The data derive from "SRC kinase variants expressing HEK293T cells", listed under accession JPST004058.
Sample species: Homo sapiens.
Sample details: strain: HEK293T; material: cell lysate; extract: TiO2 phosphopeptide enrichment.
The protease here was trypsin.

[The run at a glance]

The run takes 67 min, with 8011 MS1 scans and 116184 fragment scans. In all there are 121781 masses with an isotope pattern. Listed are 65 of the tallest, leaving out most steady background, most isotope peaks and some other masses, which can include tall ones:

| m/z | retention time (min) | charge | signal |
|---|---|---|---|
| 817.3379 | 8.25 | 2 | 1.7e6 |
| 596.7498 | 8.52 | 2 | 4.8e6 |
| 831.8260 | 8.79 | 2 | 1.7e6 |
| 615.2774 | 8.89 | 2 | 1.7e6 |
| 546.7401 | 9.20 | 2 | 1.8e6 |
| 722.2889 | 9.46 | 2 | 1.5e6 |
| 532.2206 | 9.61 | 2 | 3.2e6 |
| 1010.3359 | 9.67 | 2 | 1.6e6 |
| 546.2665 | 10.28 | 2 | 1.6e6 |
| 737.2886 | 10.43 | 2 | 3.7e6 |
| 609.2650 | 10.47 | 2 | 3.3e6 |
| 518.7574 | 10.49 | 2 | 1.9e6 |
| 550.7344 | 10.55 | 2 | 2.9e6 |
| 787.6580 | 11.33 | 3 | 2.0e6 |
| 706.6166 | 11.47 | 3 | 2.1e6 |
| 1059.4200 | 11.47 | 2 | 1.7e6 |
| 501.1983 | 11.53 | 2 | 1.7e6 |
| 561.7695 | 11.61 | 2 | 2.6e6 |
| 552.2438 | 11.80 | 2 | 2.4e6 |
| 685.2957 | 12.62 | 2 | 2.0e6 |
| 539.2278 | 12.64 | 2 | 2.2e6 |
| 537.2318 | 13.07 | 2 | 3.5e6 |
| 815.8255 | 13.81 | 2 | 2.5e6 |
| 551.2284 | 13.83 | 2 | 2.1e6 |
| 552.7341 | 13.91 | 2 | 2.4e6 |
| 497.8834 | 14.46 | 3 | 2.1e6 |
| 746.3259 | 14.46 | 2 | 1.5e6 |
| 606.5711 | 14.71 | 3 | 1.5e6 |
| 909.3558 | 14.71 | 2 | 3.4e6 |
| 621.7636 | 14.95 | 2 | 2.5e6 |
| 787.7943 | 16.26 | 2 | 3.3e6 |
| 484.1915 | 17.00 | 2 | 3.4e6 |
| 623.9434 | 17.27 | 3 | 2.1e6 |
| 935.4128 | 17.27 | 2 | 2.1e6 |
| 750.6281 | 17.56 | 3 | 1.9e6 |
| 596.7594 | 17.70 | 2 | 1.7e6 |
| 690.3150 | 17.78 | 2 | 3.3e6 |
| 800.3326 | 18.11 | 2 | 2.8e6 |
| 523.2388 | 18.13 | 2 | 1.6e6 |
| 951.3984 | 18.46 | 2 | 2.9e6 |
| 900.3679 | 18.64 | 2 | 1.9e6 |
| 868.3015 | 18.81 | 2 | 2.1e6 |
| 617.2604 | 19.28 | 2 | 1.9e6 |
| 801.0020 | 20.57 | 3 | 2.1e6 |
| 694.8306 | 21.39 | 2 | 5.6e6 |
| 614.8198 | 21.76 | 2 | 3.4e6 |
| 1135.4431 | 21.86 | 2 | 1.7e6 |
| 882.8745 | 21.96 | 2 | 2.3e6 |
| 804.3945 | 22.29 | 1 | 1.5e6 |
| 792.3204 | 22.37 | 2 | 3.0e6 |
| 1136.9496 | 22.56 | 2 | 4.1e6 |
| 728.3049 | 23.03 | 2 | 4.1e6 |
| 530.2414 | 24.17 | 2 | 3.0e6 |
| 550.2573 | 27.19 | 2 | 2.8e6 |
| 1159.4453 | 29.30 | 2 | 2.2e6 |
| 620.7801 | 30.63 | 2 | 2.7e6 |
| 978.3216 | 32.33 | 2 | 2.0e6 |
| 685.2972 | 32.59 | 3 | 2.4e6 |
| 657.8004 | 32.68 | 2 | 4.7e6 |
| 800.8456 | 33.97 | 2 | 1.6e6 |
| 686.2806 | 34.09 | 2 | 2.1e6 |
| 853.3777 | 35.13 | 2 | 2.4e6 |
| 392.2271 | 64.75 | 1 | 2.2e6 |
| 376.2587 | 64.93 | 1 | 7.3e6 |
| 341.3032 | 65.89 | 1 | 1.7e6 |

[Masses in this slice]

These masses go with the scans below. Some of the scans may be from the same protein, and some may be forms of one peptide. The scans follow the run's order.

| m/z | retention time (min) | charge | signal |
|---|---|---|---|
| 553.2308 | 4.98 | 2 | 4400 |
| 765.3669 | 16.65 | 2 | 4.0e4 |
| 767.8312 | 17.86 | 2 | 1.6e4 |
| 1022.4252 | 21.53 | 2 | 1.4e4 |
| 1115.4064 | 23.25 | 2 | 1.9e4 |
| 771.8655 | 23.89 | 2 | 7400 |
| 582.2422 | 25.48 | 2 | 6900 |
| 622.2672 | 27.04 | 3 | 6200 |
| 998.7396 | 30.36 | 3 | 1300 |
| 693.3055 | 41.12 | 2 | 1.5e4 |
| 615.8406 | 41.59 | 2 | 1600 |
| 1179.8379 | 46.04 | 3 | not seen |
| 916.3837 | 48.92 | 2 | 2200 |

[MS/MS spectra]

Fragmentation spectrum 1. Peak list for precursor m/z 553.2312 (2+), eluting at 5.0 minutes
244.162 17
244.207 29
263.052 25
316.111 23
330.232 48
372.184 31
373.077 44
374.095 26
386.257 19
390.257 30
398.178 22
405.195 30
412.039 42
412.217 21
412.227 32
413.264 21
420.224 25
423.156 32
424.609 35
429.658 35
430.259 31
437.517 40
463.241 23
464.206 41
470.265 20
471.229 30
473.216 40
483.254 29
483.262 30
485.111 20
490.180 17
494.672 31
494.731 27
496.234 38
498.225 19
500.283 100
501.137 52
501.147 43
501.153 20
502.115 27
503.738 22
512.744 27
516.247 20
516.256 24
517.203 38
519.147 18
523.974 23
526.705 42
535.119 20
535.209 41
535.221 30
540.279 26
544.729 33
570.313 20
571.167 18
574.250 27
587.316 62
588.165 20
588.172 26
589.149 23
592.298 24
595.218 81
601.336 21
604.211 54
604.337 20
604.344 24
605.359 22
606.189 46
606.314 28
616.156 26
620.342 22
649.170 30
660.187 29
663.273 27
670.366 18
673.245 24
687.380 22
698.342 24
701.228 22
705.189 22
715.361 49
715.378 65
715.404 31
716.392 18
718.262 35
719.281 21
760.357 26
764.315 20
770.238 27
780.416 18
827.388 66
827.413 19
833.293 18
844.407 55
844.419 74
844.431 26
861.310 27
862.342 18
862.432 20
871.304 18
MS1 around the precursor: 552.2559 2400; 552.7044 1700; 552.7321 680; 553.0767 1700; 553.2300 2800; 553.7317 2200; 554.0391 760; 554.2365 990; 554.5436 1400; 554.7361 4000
First choice: KATQASQEY(+79.97)
Conf.: 99%
Protein: Histone H2AX (H2AX, P16104)
Annotation: 519.147: y3, 606.189: y4, 500.283: b5, 587.316: b6, 715.378: b7, 844.419: b8, 373.077: y2-H2O, 501.137: y3-H2O, 502.115: y3-NH3, 588.172: y4-H2O, 589.149: y4-NH3, 660.187: y5-NH3, 412.217: b4-NH3, 483.254: b5-NH3, 698.342: b7-NH3, 827.388: b8-NH3, 687.380: a7, 544.729: precursor-NH3++

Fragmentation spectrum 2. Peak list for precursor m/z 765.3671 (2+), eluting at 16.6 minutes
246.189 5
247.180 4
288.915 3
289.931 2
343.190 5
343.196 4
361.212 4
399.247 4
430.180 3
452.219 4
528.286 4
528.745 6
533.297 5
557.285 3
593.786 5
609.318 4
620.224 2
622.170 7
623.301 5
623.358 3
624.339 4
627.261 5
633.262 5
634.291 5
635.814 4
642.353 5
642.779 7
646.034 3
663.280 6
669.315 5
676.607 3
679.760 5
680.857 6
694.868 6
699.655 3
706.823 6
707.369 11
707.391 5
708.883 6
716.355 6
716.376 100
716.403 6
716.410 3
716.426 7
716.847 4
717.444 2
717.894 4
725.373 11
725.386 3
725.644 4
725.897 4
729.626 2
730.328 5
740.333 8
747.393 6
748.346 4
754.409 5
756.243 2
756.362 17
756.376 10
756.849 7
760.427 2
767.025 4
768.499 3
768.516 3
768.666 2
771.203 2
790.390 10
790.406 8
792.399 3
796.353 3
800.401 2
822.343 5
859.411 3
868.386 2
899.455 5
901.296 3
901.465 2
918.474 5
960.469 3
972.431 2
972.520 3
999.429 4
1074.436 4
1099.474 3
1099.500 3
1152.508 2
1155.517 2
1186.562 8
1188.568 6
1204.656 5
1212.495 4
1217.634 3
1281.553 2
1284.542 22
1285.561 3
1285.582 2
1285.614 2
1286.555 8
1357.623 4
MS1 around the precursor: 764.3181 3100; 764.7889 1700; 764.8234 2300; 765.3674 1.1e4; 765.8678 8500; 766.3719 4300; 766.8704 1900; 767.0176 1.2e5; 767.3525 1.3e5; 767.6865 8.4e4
First choice: TLTRTS(+79.97)QETADVK
Conf.: 65%
Alternatives: TLTRT(+79.97)SQETADVK, 10%; T(+79.97)LTRTSQETADVK, 10%; TLT(+79.97)RTSQETADVK, 10%
Same sequence; the site is what is uncertain.
Protein: Nuclear pore complex protein Nup93 (NUP93, Q8N1F7)
Annotation, taking the likeliest candidate: 361.212: y3, 533.297: y5, 790.390: y7, 740.333: b6, 868.386: b7, 1284.542: b11, 642.779: b11++, 343.196: y3-H2O, 859.411: y8-H3PO4, 960.469: y9-H3PO4, 1217.634: y11-H3PO4, 609.318: y11-H3PO4++, 642.353: b6-H3PO4, 899.455: b8-H3PO4, 1152.508: b10-NH3, 1186.562: b11-H3PO4, 593.786: b11-H3PO4++, 1285.614: b12-H3PO4, 716.376: precursor-H3PO4++, 756.362: precursor-H2O++, 756.849: precursor-NH3++

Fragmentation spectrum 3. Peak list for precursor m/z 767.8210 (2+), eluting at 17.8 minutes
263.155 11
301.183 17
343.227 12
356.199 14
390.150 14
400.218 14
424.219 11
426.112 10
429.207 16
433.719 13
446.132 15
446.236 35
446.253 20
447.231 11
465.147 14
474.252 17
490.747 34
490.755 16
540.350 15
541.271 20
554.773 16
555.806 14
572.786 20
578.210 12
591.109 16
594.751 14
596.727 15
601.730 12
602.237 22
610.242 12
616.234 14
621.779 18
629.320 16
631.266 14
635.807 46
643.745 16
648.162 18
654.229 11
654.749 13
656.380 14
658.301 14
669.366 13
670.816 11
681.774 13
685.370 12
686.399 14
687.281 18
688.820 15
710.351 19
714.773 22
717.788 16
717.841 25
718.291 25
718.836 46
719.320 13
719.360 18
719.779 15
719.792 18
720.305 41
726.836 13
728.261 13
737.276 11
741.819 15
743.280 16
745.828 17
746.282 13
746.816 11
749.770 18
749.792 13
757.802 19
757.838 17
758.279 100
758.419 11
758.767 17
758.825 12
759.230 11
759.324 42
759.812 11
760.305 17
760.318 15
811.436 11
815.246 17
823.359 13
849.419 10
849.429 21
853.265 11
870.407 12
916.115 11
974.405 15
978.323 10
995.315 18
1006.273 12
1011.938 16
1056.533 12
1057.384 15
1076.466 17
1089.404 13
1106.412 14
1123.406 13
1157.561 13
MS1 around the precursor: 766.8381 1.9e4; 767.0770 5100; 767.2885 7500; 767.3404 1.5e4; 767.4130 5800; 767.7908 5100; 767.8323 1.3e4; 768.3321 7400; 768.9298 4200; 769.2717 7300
First choice: (-17.03)-QY(+79.97)AENYTRPSSR
Conf.: 90%
Protein: Leucine-rich repeat flightless-interacting protein 2 (LRRFIP2, Q9Y608)
Annotation: 446.236: y4, 433.719: y7++, 490.747: y8++, 426.112: b3, 1089.404: b8, 429.207: y4-NH3, 685.370: y6-H2O, 849.419: y7-NH3, 718.836: precursor-H3PO4++, 758.825: precursor-H2O++

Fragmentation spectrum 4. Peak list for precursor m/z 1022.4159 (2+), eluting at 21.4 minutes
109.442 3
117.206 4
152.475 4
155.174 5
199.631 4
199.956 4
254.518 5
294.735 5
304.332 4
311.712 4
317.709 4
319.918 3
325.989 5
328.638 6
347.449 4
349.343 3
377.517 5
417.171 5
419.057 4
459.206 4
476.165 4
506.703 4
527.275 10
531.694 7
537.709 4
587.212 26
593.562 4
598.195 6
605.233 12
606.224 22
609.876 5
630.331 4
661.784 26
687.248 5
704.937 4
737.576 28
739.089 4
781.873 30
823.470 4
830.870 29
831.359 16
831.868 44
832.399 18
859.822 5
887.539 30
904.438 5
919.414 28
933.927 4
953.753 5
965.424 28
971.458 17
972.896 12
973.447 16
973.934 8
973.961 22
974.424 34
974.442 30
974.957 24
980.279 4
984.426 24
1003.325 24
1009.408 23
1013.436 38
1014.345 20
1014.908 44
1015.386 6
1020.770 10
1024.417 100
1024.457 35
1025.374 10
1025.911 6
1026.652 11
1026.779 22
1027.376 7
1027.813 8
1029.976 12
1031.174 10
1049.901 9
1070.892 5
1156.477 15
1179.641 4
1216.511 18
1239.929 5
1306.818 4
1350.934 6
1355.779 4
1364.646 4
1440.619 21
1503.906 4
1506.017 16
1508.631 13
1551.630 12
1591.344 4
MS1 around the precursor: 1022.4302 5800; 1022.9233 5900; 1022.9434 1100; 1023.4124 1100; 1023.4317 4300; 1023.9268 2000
First choice: none found

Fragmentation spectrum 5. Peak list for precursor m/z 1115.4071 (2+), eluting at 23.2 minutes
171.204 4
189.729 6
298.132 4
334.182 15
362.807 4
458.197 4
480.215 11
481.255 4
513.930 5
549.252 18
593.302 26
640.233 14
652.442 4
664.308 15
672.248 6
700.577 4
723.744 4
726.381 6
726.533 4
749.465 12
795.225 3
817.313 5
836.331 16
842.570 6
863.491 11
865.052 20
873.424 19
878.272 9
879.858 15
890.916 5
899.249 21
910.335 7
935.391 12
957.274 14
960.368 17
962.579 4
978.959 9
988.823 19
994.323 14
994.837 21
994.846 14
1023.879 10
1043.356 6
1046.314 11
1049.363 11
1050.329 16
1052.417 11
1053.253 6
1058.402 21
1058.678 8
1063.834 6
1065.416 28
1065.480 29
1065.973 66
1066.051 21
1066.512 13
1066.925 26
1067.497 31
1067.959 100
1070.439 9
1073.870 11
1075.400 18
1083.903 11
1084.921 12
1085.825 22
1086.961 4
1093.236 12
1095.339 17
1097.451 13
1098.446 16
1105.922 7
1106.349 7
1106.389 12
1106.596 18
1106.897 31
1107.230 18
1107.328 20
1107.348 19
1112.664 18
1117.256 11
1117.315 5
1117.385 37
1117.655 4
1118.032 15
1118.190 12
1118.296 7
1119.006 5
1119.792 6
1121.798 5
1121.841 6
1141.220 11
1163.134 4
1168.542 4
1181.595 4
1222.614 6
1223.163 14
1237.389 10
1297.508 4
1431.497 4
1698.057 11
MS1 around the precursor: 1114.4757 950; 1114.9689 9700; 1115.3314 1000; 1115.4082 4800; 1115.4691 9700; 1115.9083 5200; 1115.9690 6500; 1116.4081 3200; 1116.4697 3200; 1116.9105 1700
First choice: no confident match

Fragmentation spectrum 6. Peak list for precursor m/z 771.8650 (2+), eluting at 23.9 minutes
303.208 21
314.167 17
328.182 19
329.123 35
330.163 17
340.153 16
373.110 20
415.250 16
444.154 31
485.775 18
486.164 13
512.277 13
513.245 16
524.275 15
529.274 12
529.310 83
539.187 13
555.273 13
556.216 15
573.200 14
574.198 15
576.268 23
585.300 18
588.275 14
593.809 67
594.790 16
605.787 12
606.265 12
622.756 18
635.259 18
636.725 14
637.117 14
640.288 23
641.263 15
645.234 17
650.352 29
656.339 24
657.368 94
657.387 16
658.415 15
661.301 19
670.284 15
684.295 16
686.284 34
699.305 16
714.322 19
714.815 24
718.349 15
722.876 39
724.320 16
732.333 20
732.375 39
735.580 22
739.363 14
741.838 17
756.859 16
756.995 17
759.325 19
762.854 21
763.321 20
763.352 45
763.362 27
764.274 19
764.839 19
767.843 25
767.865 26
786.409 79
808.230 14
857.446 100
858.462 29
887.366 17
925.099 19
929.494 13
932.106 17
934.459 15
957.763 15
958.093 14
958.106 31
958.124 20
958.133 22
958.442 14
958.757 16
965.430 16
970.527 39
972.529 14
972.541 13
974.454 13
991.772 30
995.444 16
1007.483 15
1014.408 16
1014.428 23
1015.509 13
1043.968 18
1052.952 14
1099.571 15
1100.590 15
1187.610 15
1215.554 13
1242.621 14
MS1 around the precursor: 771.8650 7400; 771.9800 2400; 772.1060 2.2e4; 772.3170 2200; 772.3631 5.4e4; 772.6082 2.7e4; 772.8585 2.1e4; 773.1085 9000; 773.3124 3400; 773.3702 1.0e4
First choice: Y(+79.97)LSELAEQPERK
Conf.: 99%
Protein: Histone acetyltransferase KAT8 (KAT8, Q9H7Z6)
Annotation: 303.208: y2, 529.310: y4, 657.368: y5, 786.409: y6, 857.446: y7, 970.527: y8, 485.775: y8++, 1099.571: y9, 593.809: y10++, 650.352: y11++, 444.154: b3, 573.200: b4, 686.284: b5, 1014.428: b8, 512.277: y4-NH3, 585.300: y10-NH3++, 329.123: a2, 722.876: precursor-H3PO4++, 762.854: precursor-H2O++, 763.352: precursor-NH3++, 763.362: precursor-H2O++ 13C

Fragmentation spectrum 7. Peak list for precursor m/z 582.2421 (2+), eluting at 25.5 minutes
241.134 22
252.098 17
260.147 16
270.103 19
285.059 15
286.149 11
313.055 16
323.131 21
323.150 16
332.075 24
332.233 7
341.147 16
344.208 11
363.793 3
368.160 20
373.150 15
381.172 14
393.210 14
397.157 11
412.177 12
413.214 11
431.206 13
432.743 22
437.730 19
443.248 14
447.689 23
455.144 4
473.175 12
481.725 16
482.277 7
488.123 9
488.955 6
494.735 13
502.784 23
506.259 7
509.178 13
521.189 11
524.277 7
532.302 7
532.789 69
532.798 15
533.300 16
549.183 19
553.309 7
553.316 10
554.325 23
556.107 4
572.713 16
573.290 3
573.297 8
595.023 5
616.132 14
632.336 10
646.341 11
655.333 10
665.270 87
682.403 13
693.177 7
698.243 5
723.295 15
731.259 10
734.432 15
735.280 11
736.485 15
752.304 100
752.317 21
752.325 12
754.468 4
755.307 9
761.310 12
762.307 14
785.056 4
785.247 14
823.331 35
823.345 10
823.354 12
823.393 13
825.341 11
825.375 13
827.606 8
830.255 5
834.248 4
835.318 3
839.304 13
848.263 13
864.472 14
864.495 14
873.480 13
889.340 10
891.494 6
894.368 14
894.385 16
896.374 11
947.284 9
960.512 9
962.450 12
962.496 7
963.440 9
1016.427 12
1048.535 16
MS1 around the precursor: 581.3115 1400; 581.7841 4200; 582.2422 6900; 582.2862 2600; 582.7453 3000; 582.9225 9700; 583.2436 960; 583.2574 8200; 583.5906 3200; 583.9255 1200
First choice: (-17.03)-QASAASY(+79.97)FQK
Conf.: 90%
Protein: WD repeat and HMG-box DNA-binding protein 1 (WDHD1, O75717)
Annotation: 665.270: y4, 752.304: y5, 823.345: y6, 894.368: y7, 447.689: y7++, 341.147: b4, 412.177: b5, 735.280: y5-NH3, 252.098: b3-H2O, 323.131: b4-H2O

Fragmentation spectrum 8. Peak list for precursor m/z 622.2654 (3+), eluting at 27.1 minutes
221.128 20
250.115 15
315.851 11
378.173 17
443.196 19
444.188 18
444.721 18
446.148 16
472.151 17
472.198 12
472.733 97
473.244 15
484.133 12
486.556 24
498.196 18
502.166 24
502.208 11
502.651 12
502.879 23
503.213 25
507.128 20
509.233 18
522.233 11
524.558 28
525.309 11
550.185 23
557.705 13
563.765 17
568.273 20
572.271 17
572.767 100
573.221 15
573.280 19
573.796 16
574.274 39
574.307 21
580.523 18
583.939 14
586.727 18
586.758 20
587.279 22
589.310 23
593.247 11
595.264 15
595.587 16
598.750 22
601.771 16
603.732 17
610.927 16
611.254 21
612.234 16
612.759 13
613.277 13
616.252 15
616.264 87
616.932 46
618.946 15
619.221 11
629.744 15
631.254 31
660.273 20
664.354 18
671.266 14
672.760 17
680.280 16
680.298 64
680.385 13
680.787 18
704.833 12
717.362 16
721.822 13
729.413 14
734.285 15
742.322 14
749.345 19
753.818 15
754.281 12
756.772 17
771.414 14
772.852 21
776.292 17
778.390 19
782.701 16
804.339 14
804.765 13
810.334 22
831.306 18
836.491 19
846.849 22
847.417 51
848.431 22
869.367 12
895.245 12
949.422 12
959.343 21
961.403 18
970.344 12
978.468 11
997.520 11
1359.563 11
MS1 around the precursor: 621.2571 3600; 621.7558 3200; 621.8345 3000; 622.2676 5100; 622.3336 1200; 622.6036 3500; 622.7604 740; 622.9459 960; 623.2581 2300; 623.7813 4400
First choice: QETFVY(+79.97)EM(+15.99)ESHAIGK
Conf.: 85%
Protein: snRNA-activating protein complex subunit 3 (SNAPC3, Q92966)
Annotation: 525.309: y5, 444.721: y8++, 509.233: y9++, 1359.563: y11, 680.280: y11++, 753.818: y12++, 502.879: y12+++, 804.339: y13++, 671.266: y11-H2O++, 587.279: b5-H2O, 831.306: b6-NH3, 959.343: b7-H2O, 616.264: precursor-H2O+++, 503.213: y12+++ 13C, 680.787: y11++ 13C

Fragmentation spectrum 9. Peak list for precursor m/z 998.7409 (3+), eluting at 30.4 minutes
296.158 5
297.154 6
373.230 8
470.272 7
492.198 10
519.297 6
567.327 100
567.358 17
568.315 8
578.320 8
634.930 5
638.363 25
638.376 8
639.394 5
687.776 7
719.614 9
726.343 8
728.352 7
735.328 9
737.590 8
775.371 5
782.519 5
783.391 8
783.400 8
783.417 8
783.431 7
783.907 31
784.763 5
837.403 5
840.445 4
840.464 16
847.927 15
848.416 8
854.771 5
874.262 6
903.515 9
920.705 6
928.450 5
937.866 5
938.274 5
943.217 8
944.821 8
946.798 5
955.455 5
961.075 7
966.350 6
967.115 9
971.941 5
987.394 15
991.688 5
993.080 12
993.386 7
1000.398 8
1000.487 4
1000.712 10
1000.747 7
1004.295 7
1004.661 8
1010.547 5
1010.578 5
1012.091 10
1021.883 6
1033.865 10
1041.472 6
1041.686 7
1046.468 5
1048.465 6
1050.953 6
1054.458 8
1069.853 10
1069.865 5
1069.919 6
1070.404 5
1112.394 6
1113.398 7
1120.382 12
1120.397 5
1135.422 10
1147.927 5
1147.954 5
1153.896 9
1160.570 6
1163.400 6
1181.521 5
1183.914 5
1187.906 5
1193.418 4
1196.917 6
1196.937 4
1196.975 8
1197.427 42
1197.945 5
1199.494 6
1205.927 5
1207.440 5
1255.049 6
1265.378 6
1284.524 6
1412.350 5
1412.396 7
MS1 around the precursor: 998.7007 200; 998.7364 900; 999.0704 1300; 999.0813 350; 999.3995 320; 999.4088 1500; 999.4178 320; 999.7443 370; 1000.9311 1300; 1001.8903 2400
First choice: M(+15.99)C(+57.02)Y(+79.97)QC(+57.02)ESEDEPQADGSGLTTAPPTPR via the M+1 peak
Conf.: 75%
Alternatives: M(+15.99)C(+57.02)YQC(+57.02)ES(+79.97)EDEPQADGSGLTTAPPTPR via the M+1 peak, 5%
Same sequence; the site is what is uncertain.
Protein: Vezatin (VEZT, Q9HBM0), if the peptide is right
Annotation, taking the likeliest candidate: 470.272: y4, 567.327: y5, 638.363: y6, 840.464: y8, 1010.578: y10, 783.400: y16++, 847.927: y17++, 783.907: y16++ 13C

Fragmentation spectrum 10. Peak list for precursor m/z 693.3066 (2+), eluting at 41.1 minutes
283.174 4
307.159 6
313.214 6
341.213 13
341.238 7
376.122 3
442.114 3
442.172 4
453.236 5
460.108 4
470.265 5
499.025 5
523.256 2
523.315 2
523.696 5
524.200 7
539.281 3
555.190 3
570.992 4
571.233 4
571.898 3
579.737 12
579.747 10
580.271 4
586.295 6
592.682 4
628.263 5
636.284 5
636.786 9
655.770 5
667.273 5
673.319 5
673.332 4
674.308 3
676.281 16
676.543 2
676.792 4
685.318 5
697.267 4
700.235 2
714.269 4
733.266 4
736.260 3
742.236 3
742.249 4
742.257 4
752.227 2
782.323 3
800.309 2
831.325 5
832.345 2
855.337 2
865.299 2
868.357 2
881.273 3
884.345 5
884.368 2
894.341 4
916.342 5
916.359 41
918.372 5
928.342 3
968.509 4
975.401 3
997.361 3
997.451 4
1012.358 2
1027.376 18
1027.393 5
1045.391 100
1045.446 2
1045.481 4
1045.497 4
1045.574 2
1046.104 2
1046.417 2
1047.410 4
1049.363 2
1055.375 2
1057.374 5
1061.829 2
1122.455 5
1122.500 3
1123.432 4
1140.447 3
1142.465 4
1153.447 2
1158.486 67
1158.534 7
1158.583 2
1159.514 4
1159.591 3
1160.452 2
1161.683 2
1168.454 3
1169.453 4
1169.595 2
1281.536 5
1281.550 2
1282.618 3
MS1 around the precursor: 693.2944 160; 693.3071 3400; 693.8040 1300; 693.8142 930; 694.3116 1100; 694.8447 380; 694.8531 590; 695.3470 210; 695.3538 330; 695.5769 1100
First choice: NLLEY(+79.97)SYFEK
Conf.: 99%
Protein: Zinc finger protein 738 (ZNF738, Q8NE65)
Annotation: 586.295: y4, 673.319: y5, 916.342: y6, 1045.391: y7, 1158.486: y8, 579.737: y8++, 636.284: y9++, 341.213: b3, 470.265: b4, 800.309: b6, 1027.376: y7-H2O, 1140.447: y8-H2O, 571.233: y8-NH3++, 453.236: b4-NH3, 782.323: b6-H2O

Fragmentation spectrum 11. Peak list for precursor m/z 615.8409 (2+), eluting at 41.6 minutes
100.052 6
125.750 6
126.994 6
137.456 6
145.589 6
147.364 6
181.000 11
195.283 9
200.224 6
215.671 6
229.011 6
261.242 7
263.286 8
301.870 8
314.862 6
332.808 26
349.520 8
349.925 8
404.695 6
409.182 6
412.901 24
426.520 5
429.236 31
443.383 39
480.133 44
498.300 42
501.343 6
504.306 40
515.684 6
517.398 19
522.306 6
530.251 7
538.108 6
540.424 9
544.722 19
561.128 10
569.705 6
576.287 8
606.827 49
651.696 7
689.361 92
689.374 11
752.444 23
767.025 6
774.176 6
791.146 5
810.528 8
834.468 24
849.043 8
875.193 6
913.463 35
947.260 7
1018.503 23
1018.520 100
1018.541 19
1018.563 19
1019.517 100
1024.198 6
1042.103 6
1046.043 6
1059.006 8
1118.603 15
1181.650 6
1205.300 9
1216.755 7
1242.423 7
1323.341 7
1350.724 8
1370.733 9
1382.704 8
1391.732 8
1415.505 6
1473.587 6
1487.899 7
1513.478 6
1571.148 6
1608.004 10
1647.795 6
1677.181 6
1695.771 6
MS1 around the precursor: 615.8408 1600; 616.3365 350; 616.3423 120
First choice: no reliable match

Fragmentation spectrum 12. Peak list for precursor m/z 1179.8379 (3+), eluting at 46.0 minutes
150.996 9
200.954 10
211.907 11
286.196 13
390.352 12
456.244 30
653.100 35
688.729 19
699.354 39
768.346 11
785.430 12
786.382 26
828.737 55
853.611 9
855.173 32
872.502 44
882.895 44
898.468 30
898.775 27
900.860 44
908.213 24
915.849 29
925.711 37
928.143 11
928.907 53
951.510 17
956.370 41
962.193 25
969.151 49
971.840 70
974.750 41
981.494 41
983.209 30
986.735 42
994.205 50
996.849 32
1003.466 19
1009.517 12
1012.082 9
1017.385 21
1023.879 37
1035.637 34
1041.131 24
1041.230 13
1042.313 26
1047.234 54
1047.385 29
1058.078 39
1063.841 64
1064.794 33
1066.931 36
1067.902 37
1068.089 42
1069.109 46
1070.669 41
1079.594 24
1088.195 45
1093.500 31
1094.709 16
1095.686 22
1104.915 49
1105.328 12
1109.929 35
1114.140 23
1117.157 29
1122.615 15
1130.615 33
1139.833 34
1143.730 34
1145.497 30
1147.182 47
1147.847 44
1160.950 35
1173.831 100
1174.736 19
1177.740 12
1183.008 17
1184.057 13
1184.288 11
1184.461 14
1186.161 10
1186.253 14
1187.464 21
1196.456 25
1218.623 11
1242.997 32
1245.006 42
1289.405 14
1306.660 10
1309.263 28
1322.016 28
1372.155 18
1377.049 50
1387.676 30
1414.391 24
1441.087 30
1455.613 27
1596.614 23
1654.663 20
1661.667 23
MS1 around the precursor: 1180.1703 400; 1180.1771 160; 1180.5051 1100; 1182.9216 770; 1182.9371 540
First choice: KTPEGDAS(+79.97)PSTPEENETTTTSAFT(+79.97)IQEYFAK
Conf.: 45%
Alternatives: KTPEGDASPST(+79.97)PEENETTTTSAFT(+79.97)IQEYFAK, 10%; KTPEGDASPS(+79.97)TPEENETTTTSAFT(+79.97)IQEYFAK, 10%; KTPEGDAS(+79.97)PSTPEENETTTTS(+79.97)AFTIQEYFAK, 5%
Same sequence; the site is what is uncertain.
Protein: PIN2/TERF1-interacting telomerase inhibitor 1 (PINX1, Q96BK5), if the peptide is right
Annotation, taking the likeliest candidate: 898.468: y7, 1145.497: y19++, 1455.613: y25++, 1654.663: y29++, 456.244: b4, 1377.049: b25++, 1441.087: b26++, 981.494: y8-H3PO4, 1387.676: y12-H3PO4, 768.346: b8-H3PO4, 1147.182: precursor-H3PO4+++, 1173.831: precursor-H2O+++

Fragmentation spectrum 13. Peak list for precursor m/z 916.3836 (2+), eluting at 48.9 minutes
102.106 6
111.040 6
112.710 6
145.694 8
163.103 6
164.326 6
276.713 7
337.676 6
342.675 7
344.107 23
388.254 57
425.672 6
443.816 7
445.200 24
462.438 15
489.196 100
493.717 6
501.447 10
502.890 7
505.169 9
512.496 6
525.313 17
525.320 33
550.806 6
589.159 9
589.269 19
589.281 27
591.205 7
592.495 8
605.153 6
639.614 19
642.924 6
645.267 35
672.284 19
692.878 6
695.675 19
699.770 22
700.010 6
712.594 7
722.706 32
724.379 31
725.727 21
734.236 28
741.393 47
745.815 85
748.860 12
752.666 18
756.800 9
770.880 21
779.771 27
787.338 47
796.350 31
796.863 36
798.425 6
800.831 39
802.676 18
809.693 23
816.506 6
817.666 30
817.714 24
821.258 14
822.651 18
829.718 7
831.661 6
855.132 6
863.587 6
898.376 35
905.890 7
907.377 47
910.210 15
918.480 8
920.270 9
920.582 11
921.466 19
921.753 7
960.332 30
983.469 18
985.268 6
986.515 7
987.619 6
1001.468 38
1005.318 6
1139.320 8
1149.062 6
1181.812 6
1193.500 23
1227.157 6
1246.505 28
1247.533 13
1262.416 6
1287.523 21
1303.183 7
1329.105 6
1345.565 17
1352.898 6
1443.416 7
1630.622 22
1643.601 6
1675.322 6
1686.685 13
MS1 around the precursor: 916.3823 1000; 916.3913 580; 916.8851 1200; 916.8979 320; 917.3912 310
First choice: (-17.03)-QETFVY(+79.97)EMESHAIGK
Conf.: 98%
Protein: snRNA-activating protein complex subunit 3 (SNAPC3, Q92966)
Annotation: 388.254: y4, 525.313: y5, 741.393: y7, 1001.468: y9, 672.284: y11++, 745.815: y12++, 796.350: y13++, 489.196: b4, 960.332: b7, 983.469: y9-H2O, 787.338: y13-H2O++, 907.377: precursor-H2O++

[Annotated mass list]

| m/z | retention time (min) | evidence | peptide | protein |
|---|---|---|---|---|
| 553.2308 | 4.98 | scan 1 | KATQASQEY(+79.97) | H2AX |
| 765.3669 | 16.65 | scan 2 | TLTRTS(+79.97)QETADVK (site uncertain) | NUP93 |
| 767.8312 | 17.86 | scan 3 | (-17.03)-QY(+79.97)AENYTRPSSR | LRRFIP2 |
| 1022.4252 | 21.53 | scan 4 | unassigned | - |
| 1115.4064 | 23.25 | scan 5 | unassigned | - |
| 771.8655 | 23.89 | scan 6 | Y(+79.97)LSELAEQPERK | KAT8 |
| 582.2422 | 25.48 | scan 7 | (-17.03)-QASAASY(+79.97)FQK | WDHD1 |
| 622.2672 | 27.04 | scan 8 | QETFVY(+79.97)EM(+15.99)ESHAIGK | SNAPC3 |
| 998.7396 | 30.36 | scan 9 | M(+15.99)C(+57.02)Y(+79.97)QC(+57.02)ESEDEPQADGSGLTTAPPTPR via the M+1 peak (uncertain) | VEZT, if the peptide is right |
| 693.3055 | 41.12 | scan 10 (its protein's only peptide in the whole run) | NLLEY(+79.97)SYFEK | ZNF738 (rests on one peptide) |
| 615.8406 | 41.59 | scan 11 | unassigned | - |
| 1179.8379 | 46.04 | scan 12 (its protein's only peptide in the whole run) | KTPEGDAS(+79.97)PSTPEENETTTTSAFT(+79.97)IQEYFAK (only a guess) | PINX1, if the peptide is right (rests on one peptide) |
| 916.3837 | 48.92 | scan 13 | (-17.03)-QETFVY(+79.97)EMESHAIGK | SNAPC3 |